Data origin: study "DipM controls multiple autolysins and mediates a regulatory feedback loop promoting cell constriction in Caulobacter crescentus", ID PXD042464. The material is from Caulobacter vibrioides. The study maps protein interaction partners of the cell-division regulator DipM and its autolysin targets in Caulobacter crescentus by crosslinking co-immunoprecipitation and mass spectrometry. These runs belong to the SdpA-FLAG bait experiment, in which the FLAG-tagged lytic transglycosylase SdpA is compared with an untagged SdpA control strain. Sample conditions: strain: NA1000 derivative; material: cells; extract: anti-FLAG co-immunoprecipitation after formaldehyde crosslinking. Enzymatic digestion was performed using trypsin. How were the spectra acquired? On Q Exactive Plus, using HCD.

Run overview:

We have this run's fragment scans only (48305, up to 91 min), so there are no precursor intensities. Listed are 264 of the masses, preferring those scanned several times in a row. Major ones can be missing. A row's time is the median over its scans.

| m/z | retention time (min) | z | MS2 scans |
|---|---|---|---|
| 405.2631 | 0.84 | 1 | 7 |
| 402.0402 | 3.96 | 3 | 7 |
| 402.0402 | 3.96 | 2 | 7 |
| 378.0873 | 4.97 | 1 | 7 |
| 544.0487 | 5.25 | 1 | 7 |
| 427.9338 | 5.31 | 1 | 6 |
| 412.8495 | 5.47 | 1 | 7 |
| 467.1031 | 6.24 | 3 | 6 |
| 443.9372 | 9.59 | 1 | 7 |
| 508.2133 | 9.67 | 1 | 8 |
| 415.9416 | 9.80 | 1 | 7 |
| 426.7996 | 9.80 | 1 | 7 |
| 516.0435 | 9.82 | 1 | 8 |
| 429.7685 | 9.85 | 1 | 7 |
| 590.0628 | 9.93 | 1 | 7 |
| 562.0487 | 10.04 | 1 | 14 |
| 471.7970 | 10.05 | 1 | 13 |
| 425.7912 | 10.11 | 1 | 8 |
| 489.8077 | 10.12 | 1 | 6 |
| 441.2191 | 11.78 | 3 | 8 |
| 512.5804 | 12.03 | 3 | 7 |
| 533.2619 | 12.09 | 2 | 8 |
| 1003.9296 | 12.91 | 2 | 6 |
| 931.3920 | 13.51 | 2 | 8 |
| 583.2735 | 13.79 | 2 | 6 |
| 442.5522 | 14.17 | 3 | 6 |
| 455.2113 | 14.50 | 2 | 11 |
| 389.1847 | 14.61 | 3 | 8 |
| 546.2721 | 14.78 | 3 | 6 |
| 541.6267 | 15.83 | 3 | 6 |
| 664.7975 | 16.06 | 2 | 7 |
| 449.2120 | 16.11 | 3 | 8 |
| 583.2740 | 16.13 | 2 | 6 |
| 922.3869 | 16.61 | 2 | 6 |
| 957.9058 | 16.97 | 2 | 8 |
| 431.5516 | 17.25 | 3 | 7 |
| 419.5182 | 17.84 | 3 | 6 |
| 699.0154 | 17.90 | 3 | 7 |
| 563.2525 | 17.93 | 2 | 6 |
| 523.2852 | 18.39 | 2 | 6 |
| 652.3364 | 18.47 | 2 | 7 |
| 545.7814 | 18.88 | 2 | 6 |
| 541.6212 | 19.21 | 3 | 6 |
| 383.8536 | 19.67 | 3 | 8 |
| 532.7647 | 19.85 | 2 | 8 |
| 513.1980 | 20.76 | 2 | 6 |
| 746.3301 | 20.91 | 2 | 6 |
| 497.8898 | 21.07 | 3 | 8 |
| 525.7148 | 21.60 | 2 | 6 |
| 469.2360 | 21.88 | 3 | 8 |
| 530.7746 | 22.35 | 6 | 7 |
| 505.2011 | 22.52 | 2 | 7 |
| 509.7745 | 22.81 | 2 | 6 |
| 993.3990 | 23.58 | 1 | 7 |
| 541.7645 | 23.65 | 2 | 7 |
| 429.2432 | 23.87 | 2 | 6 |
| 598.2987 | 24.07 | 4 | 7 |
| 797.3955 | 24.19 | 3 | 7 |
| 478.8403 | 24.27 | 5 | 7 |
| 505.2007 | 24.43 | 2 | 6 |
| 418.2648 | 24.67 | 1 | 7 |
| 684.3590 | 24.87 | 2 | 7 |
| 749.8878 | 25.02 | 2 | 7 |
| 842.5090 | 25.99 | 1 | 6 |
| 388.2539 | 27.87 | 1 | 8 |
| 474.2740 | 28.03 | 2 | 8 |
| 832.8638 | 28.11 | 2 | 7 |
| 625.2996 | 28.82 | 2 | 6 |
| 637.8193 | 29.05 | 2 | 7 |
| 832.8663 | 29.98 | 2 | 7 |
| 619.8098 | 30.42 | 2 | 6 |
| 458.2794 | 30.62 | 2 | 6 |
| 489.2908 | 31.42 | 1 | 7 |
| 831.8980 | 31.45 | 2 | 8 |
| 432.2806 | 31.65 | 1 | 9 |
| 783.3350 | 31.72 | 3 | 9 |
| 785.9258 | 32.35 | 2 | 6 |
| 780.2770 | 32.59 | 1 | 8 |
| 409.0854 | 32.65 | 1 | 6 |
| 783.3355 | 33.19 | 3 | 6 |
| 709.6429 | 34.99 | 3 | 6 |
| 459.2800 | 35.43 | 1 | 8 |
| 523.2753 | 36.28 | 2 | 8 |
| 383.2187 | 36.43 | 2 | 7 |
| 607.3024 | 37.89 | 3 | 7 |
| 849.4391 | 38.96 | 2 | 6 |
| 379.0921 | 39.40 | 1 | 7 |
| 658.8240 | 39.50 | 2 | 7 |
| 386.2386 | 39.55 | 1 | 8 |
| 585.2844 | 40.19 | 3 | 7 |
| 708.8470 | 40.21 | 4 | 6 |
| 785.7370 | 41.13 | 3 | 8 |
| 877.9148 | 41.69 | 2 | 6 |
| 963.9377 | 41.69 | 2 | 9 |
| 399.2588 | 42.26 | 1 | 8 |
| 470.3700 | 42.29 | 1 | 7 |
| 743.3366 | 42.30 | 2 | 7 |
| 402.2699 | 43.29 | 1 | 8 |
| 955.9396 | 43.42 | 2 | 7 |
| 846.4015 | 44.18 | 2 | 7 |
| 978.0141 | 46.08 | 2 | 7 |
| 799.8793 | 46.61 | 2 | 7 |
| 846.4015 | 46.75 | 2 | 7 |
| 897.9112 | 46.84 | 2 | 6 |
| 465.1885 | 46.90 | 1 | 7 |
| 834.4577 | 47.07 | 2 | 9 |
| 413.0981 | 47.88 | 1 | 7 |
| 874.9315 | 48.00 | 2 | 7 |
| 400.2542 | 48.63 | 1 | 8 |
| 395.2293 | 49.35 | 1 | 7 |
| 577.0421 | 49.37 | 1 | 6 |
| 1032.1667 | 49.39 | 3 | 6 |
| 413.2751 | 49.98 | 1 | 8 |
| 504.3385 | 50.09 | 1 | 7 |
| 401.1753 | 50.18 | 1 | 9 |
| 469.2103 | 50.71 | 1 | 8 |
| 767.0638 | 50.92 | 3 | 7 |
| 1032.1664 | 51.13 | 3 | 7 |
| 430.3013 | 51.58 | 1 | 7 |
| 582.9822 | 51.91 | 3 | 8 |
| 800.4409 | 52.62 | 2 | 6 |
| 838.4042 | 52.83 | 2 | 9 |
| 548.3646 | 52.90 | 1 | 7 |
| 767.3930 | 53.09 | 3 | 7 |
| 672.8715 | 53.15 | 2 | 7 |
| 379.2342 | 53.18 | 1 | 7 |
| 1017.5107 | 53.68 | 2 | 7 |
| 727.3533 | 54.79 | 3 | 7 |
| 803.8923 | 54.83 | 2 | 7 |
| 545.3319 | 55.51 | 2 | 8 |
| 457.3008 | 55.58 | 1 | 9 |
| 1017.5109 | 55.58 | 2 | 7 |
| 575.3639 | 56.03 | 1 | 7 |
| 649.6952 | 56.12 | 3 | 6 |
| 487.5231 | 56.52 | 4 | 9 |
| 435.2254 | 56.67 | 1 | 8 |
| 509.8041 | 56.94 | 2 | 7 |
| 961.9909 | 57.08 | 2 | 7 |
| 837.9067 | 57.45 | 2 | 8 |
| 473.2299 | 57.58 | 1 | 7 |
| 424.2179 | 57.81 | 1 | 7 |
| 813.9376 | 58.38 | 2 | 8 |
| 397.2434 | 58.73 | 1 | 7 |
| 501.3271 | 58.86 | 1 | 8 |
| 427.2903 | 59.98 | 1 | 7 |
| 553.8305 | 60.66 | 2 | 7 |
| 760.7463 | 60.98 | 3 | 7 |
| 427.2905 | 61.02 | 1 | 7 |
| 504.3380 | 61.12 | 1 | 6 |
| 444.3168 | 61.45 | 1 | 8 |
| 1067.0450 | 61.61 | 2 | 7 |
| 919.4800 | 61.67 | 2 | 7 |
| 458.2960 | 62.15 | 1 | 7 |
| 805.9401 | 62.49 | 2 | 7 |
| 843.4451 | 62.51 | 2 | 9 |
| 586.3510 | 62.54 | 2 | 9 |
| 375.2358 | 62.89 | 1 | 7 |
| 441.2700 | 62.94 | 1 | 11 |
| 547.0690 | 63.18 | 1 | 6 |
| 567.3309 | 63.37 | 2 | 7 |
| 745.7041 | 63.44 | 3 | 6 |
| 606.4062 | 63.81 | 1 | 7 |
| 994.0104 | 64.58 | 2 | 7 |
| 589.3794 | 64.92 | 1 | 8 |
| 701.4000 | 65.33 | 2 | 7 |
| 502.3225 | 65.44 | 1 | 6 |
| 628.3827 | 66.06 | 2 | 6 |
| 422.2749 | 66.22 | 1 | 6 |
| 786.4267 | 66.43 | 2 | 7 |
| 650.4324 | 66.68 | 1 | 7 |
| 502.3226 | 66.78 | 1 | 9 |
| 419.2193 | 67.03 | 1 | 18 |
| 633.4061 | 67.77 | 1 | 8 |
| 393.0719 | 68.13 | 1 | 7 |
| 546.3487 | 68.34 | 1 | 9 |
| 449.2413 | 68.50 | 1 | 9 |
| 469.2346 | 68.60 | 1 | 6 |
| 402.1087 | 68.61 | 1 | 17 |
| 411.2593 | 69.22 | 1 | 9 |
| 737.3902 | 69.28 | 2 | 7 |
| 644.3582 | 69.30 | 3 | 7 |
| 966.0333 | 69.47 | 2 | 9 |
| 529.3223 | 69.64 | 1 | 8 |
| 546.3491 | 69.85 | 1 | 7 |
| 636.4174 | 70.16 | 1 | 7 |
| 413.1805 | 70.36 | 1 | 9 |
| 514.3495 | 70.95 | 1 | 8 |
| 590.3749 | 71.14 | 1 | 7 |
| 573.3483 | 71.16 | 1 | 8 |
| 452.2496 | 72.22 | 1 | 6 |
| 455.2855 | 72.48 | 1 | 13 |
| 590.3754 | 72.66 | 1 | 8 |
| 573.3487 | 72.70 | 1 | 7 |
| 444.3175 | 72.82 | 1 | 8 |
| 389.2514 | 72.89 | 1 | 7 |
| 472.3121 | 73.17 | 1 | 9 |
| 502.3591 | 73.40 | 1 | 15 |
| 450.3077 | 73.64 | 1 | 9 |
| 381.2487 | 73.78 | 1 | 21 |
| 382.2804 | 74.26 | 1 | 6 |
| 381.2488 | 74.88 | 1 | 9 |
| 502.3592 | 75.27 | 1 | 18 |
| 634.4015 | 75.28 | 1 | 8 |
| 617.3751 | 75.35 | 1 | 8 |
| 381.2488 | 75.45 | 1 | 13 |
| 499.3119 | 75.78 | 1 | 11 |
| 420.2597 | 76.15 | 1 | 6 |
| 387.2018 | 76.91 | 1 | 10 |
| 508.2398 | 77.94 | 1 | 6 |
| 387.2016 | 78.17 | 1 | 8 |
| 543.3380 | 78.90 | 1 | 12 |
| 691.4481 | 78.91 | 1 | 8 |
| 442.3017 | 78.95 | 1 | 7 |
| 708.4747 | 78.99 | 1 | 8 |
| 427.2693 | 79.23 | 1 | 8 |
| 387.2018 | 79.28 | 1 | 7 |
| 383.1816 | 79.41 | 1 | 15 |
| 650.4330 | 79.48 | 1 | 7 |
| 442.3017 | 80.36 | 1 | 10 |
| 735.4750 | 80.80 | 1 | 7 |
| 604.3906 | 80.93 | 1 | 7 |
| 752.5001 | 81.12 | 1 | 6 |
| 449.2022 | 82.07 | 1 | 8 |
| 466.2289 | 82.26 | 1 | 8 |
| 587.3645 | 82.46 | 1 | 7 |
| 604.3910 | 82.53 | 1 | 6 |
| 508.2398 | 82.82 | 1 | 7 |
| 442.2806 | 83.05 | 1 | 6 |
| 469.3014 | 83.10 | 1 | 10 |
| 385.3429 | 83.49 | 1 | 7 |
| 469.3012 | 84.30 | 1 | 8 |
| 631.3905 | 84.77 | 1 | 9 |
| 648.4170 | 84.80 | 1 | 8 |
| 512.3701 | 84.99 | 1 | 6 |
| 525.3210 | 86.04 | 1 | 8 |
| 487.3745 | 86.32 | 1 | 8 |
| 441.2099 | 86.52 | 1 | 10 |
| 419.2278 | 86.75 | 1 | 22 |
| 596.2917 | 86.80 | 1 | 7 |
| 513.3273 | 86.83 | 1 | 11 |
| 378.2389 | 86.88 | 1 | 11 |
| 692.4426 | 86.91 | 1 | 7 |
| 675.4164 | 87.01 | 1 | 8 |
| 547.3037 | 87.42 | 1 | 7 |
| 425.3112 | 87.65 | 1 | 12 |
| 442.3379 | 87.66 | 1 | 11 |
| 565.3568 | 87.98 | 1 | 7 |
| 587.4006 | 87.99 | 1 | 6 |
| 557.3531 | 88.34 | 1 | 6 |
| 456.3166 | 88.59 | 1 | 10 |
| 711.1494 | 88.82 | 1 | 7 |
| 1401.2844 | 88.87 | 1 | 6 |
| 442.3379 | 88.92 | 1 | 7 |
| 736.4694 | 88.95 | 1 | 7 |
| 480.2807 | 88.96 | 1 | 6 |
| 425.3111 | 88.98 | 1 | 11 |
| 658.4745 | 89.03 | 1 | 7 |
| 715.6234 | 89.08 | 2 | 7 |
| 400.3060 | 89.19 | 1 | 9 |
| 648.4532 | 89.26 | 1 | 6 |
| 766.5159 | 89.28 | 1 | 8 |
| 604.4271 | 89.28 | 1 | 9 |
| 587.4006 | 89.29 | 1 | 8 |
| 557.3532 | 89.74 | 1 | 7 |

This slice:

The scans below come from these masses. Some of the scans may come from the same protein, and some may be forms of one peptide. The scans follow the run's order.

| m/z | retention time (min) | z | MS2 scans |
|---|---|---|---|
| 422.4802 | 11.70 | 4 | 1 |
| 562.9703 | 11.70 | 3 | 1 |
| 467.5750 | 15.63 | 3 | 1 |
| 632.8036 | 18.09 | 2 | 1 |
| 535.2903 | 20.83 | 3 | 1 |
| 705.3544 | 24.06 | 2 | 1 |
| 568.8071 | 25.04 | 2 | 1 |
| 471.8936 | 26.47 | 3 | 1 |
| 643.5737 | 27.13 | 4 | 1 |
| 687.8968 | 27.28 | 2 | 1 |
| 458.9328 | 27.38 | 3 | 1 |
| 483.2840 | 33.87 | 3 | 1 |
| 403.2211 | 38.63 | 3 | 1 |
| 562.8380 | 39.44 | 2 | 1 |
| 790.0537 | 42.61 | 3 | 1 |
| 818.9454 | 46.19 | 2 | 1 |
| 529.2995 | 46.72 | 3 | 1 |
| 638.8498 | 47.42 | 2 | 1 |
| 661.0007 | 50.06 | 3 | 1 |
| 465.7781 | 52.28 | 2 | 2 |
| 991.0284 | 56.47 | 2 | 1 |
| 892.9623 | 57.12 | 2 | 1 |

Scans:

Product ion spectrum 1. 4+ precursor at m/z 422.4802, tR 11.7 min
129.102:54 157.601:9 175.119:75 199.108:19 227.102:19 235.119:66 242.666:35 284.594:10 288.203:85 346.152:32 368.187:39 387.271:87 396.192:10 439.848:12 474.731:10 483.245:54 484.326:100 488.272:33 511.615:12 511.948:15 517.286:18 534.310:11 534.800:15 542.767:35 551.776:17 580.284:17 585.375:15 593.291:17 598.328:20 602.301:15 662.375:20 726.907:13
Top hit: HPEKQNRPDTPVLR
Reliability: 0.99
Not ruled out: none found
Peak assignments: 175.119 y1 | 288.203 y2 | 387.271 y3 | 484.326 y4 | 242.666 y4++ | 585.375 y5 | 534.310 y9++ | 598.328 y10++ | 662.375 y11++ | 726.907 y12++ | 517.286 y13+++ | 235.119 b2 | 551.776 b9++ | 368.187 b9+++ | 602.301 b10++ | 346.152 b3-H2O | 542.767 b9-H2O++ | 593.291 b10-H2O++ | 199.108 internal-TP | 227.102 internal-PE

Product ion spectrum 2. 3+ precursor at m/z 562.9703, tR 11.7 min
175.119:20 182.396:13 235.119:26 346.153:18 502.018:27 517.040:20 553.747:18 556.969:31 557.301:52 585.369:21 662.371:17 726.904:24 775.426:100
The same neutral mass as scan 1, at another charge and at about the same time. Shared peaks include that scan's b2, y1, y5, y11++ and y12++.
Top hit: HPEKQNRPDTPVLR
Reliability: 0.90
Not ruled out: none found
Peak assignments: 175.119 y1 | 585.369 y5 | 662.371 y11++ | 726.904 y12++ | 775.426 y13++ | 235.119 b2 | 346.153 b3-H2O | 556.969 precursor-H2O+++ | 557.301 precursor-NH3+++

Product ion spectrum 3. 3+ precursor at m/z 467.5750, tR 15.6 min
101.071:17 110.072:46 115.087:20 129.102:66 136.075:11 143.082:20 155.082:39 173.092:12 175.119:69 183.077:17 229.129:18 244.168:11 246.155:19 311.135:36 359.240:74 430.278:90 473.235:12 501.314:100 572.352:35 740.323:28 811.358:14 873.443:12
Top hit: EAQAKDDAAAALAR
Reliability: 0.99
Not ruled out: none found
Peak assignments: 175.119 y1 | 246.155 y2 | 359.240 y3 | 430.278 y4 | 501.314 y5 | 572.352 y6 | 873.443 y9 | 229.129 y2-NH3 | 183.077 b2-H2O | 311.135 b3-H2O | 740.323 b7-H2O | 811.358 b8-H2O | 173.092 a2 | 115.087 internal-AA-CO | 143.082 internal-AA | 101.071 imm. Q

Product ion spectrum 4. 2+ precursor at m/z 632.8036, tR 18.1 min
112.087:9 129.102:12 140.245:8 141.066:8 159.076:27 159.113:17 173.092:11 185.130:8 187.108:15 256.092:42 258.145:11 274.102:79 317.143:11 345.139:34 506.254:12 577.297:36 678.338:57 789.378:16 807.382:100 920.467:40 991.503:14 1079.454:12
Top hit: ASDALETAETTR
Reliability: 0.99
Not ruled out: none found
Peak assignments: 506.254 y4 | 577.297 y5 | 678.338 y6 | 807.382 y7 | 920.467 y8 | 991.503 y9 | 159.076 b2 | 274.102 b3 | 345.139 b4 | 789.378 y7-H2O | 141.066 b2-H2O | 256.092 b3-H2O | 317.143 a4 | 173.092 internal-TA | 185.130 internal-AL | 112.087 imm. R-NH3

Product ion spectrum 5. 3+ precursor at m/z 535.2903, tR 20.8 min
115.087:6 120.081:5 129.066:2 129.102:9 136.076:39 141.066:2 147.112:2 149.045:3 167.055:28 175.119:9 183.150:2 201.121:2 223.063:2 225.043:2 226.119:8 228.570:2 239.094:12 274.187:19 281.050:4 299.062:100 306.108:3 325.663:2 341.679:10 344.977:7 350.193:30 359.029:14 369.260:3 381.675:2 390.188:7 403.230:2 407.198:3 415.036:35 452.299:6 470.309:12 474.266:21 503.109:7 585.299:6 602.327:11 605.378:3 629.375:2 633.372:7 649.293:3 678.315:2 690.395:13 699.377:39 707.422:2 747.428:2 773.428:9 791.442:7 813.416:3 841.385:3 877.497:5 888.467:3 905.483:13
Top hit: RLVTYGTNPQAEVR
Reliability: 0.99
Not ruled out: none found
Peak assignments: 175.119 y1 | 274.187 y2 | 403.230 y3 | 474.266 y4 | 602.327 y5 | 699.377 y6 | 350.193 y6++ | 813.416 y7 | 369.260 b3 | 470.309 b4 | 633.372 b5 | 690.395 b6 | 791.442 b7 | 905.483 b8 | 585.299 y5-NH3 | 341.679 y6-NH3++ | 452.299 b4-H2O | 773.428 b7-H2O | 605.378 a5 | 201.121 internal-VT | 226.119 internal-PQ | 136.076 imm. Y

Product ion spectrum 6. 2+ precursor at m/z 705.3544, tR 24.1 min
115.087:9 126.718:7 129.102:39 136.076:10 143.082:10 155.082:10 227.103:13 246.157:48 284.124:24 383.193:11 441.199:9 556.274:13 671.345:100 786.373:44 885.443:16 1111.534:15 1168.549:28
Top hit: AAVGPEVDPAAADAR
Reliability: 0.99
Not ruled out: none found
Peak assignments: 246.157 y2 | 671.345 y7 | 786.373 y8 | 885.443 y9 | 1111.534 y11 | 556.274 y11++ | 1168.549 y12 | 143.082 b2 | 115.087 a2 | 155.082 internal-GP | 227.103 internal-PE | 284.124 internal-GPE | 383.193 internal-VGPE | 441.199 internal-PEVD

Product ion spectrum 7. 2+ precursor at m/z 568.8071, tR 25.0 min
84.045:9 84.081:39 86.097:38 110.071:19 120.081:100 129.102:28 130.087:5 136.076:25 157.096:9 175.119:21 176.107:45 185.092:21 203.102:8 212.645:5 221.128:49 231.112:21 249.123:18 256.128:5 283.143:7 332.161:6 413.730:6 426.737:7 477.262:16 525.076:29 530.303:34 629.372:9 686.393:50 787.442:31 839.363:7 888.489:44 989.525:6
Top hit: FTTTGVANGIR
Reliability: 0.99
Not ruled out: none found
Peak assignments: 175.119 y1 | 530.303 y5 | 629.372 y6 | 686.393 y7 | 787.442 y8 | 888.489 y9 | 249.123 b2 | 231.112 b2-H2O | 332.161 b3-H2O | 221.128 a2 | 129.102 internal-GV-CO | 157.096 internal-GV | 185.092 internal-TT-H2O | 203.102 internal-TT | 86.097 imm. L/I | 120.081 imm. F

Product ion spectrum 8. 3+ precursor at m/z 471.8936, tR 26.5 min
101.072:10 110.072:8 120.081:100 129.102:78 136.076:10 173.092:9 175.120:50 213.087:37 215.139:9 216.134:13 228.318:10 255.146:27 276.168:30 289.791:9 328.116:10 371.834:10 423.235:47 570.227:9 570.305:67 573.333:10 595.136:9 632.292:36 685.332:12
Top hit: SKTAEDPDFFTR
Reliability: 0.99
Not ruled out: none found
Peak assignments: 175.120 y1 | 276.168 y2 | 423.235 y3 | 570.305 y4 | 685.332 y5 | 216.134 b2 | 632.292 b6 | 173.092 internal-TA | 213.087 internal-DP | 328.116 internal-DPD | 120.081 imm. F

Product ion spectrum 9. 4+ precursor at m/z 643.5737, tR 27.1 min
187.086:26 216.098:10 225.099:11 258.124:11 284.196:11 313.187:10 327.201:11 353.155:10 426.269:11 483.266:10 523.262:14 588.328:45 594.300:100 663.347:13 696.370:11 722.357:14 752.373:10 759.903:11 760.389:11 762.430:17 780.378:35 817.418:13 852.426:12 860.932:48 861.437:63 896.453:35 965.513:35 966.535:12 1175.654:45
Top hit: HSQIGAWASDQSQPLPDRHALEK
Reliability: 0.99
Not ruled out: none found
Peak assignments: 965.513 y8 | 483.266 y8++ | 1175.654 y10 | 588.328 y10++ | 759.903 y13++ | 817.418 y14++ | 860.932 y15++ | 896.453 y16++ | 225.099 b2 | 353.155 b3 | 523.262 b5 | 594.300 b6 | 780.378 b7 | 216.098 internal-SQ | 258.124 internal-AW | 861.437 y15++ M+1

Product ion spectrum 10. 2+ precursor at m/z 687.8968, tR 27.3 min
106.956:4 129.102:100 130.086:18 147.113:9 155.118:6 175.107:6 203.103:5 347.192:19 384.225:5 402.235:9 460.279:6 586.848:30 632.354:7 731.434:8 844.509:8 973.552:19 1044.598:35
Top hit: TTKAELVTAIAEK
Reliability: 0.99
Not ruled out: none found
Peak assignments: 147.113 y1 | 347.192 y3 | 460.279 y4 | 632.354 y6 | 731.434 y7 | 844.509 y8 | 973.552 y9 | 1044.598 y10 | 586.848 y11++ | 203.103 b2 | 402.235 b4 | 129.102 y1-H2O | 130.086 y1-NH3 | 384.225 b4-H2O | 175.107 a2

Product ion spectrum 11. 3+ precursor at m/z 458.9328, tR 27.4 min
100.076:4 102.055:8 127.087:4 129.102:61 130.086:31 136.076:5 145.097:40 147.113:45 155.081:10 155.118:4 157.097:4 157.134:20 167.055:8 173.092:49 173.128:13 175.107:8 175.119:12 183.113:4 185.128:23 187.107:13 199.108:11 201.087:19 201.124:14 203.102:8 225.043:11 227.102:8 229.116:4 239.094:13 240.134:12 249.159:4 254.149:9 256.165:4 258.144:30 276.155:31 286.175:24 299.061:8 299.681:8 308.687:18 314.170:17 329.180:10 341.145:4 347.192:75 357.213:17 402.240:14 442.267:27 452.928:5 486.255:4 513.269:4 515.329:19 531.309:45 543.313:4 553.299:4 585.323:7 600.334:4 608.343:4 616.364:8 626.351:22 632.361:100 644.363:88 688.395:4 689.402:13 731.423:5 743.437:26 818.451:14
Same neutral mass as scan 10, in a different charge state and at about the same time. The peaks in common include scan 10's b2, b4, y1, y3, y6 and y7.
Top hit: TTKAELVTAIAEK
Reliability: 0.99
Not ruled out: none found
Peak assignments: 147.113 y1 | 276.155 y2 | 347.192 y3 | 531.309 y5 | 632.361 y6 | 731.423 y7 | 203.102 b2 | 402.240 b4 | 644.363 b6 | 743.437 b7 | 129.102 y1-H2O | 130.086 y1-NH3 | 258.144 y2-H2O | 329.180 y3-H2O | 442.267 y4-H2O | 357.213 y7-H2O++ | 314.170 b3-NH3 | 157.097 b3-H2O++ | 513.269 b5-H2O | 626.351 b6-H2O | 175.107 a2 | 616.364 a6 | 452.928 precursor-H2O+++ | 145.097 internal-TA-CO | 155.081 internal-TA-H2O | 157.134 internal-AI-CO | 173.092 internal-TA | 173.128 internal-VT-CO | 183.113 internal-VT-H2O | 185.128 internal-AI | 201.087 internal-AE | 201.124 internal-VT | 256.165 internal-AIA | 286.175 internal-TAI | 102.055 imm. E

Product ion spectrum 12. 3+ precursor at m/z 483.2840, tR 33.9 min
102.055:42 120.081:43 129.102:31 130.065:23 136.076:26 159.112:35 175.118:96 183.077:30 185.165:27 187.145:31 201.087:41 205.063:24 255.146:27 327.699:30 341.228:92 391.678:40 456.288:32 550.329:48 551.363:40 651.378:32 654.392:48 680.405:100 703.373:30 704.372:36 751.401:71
Top hit: RALPLENPTALPR
Reliability: 0.99
Not ruled out: none found
Peak assignments: 175.118 y1 | 456.288 y4 | 654.392 y6 | 327.699 y6++ | 341.228 b3 | 551.363 b5 | 680.405 b6 | 255.146 y2-NH3 | 751.401 y7-NH3 | 102.055 imm. E

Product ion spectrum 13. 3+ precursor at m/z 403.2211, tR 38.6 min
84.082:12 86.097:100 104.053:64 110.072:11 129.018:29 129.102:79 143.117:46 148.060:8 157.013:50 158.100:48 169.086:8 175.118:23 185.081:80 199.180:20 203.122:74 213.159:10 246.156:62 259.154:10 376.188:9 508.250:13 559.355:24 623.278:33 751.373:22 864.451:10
Top hit: MVLLKDFDAR
Reliability: 0.99
Not ruled out: none found
Peak assignments: 175.118 y1 | 246.156 y2 | 508.250 y4 | 623.278 y5 | 751.373 y6 | 376.188 y6++ | 864.451 y7 | 203.122 a2 | 213.159 internal-VL | 84.082 imm. K-NH3 | 86.097 imm. L/I | 104.053 imm. M

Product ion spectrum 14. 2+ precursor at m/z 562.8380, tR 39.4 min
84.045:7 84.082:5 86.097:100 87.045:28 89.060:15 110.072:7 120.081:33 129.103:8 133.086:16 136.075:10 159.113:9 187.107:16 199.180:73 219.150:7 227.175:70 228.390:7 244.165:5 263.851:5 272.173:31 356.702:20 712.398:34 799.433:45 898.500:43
Top hit: LLVSPTLEPR
Reliability: 0.90
Not ruled out: none found
Peak assignments: 272.173 y2 | 712.398 y6 | 356.702 y6++ | 799.433 y7 | 898.500 y8 | 227.175 b2 | 199.180 a2 | 159.113 internal-VS-CO | 187.107 internal-VS | 84.045 imm. E-H2O | 86.097 imm. L/I

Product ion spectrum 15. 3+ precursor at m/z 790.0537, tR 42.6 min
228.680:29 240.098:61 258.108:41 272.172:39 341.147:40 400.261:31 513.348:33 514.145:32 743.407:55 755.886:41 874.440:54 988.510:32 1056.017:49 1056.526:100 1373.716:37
Top hit: EQTADLEAHGTDIIMDDIKPR
Reliability: 0.90
Not ruled out: none found
Peak assignments: 272.172 y2 | 400.261 y3 | 513.348 y4 | 743.407 y6 | 874.440 y7 | 1373.716 y12 | 755.886 y13++ | 1056.017 y19++ | 258.108 b2 | 240.098 b2-H2O | 341.147 b3-H2O | 1056.526 y19++ M+1

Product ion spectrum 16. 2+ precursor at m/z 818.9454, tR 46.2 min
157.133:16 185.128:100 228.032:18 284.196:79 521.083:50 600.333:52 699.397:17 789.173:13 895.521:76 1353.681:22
Top hit: ALVVEDDPVVGPDLAK
Reliability: 0.90
Not ruled out: none found
Peak assignments: 600.333 y6 | 699.397 y7 | 895.521 y9 | 1353.681 y13 | 185.128 b2 | 284.196 b3 | 157.133 a2

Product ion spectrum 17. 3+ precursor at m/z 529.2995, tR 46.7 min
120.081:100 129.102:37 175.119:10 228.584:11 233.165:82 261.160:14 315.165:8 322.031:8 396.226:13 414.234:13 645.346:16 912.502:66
Top hit: FIVDKAPAVANWVR
Reliability: 0.90
Not ruled out: none found
Peak assignments: 175.119 y1 | 645.346 y5 | 912.502 y8 | 261.160 b2 | 233.165 a2 | 315.165 internal-DKA | 414.234 internal-VDKA | 120.081 imm. F

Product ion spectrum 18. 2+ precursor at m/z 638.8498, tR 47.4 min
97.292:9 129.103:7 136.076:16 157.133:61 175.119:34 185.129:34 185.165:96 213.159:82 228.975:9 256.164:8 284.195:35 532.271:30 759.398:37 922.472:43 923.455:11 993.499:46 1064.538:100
Top hit: VLAAYNILEDR
Reliability: 0.99
Not ruled out: none found
Peak assignments: 175.119 y1 | 532.271 y4 | 759.398 y6 | 993.499 y8 | 1064.538 y9 | 213.159 b2 | 284.195 b3 | 185.165 a2 | 157.133 internal-LA-CO | 185.129 internal-LA | 256.164 internal-LAA | 136.076 imm. Y

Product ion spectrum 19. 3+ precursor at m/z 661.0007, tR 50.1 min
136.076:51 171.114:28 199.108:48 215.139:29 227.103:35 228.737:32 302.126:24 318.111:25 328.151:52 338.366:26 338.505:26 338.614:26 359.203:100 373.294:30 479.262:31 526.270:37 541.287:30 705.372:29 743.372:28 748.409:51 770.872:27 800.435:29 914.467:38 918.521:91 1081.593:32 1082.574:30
Top hit: TPEIMADAAYGIFNKPSR
Reliability: 0.90
Not ruled out: none found
Peak assignments: 359.203 y3 | 748.409 y6 | 918.521 y8 | 1081.593 y9 | 541.287 y9++ | 705.372 y13++ | 770.872 y14++ | 199.108 b2 | 328.151 b3 | 171.114 a2 | 227.103 internal-PE | 318.111 internal-MAD | 136.076 imm. Y

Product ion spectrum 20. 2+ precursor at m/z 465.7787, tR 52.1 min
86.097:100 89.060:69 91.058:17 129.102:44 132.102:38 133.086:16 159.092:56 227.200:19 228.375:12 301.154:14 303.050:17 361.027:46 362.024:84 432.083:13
Top hit: KGDRVVTR
Reliability: 0.60
Not ruled out: none found
Peak assignments: 301.154 b3

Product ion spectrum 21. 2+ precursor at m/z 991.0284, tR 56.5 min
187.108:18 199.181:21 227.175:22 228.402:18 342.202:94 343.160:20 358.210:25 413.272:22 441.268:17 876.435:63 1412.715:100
Top hit: LLDVQPGASVLDLC[Carbamidomethyl]AAPGGK
Reliability: 0.90
Not ruled out: none found
Peak assignments: 358.210 y4 | 1412.715 y15 | 227.175 b2 | 342.202 b3 | 441.268 b4 | 187.108 y2-NH3 | 199.181 a2 | 413.272 a4 | 343.160 internal-DVQ

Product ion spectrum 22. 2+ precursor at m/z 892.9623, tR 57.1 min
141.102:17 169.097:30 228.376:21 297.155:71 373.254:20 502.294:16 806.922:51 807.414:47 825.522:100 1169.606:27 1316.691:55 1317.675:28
Top hit: TAPAQFNDDPILEVVR
Reliability: 0.90
Not ruled out: none found
Peak assignments: 373.254 y3 | 502.294 y4 | 825.522 y7 | 1169.606 y10 | 1316.691 y11 | 806.922 y14++ | 141.102 internal-AP-CO | 169.097 internal-AP | 297.155 internal-PAQ

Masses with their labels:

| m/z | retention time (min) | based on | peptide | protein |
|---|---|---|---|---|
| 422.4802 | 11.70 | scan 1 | HPEKQNRPDTPVLR | lipA |
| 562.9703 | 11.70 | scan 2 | HPEKQNRPDTPVLR | lipA |
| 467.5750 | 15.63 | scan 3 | EAQAKDDAAAALAR | smc |
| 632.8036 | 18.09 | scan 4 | ASDALETAETTR | smc |
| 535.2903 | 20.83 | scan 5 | RLVTYGTNPQAEVR | murC |
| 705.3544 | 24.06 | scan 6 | AAVGPEVDPAAADAR | smc |
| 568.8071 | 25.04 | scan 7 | FTTTGVANGIR | murC |
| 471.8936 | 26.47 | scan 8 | SKTAEDPDFFTR | Carbonic anhydrase (A0A0H3CC78) |
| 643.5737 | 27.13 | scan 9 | HSQIGAWASDQSQPLPDRHALEK | pdxH |
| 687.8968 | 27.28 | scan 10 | TTKAELVTAIAEK | hup |
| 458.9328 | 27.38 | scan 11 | TTKAELVTAIAEK | hup |
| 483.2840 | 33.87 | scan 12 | RALPLENPTALPR | murC |
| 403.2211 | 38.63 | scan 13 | MVLLKDFDAR | pdxH |
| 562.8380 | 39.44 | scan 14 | LLVSPTLEPR | LexA-related transcriptional repressor (A0A0H3C567) |
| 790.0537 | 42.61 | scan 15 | EQTADLEAHGTDIIMDDIKPR | HATPase superfamily protein (A0A0H3C7A1) |
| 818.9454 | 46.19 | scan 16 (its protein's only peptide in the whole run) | ALVVEDDPVVGPDLAK | Two-component response regulator (A0A0H3C740) (rests on one peptide) |
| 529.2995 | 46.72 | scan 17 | FIVDKAPAVANWVR | Oligoendopeptidase F (A0A0H3CEW3) |
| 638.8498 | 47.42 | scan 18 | VLAAYNILEDR | HATPase superfamily protein (A0A0H3C7A1) |
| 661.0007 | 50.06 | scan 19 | TPEIMADAAYGIFNKPSR | Short chain dehydrogenase (A0A0H3C4I2) |
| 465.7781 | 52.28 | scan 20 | KGDRVVTR (uncertain) | LexA-related transcriptional repressor (A0A0H3C567), if the peptide is right |
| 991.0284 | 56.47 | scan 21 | LLDVQPGASVLDLC[Carbamidomethyl]AAPGGK | rsmB |
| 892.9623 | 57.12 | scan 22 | TAPAQFNDDPILEVVR | smc |

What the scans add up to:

- Scans 3, 4, 6 and 22: 4 peptides of Chromosome partition protein Smc (smc, B8GZ28). These scans cover residues 90-105, 331-344, 427-441 and 845-856 of its 1147 residues.
- Scans 5, 7 and 12: 3 peptides of UDP-N-acetylmuramate--L-alanine ligase (murC, B8H086). These scans cover residues 239-252, 326-336 and 425-437 of its 473 residues.
- Scans 9 and 13: 2 peptides of Pyridoxine/pyridoxamine 5'-phosphate oxidase (pdxH, B8H292). These scans cover residues 72-81 and 140-162 of its 222 residues.
- Scans 15 and 18: 2 peptides of HATPase superfamily protein (CCNA_01083, A0A0H3C7A1). These scans cover residues 200-220 and 632-642 of its 663 residues.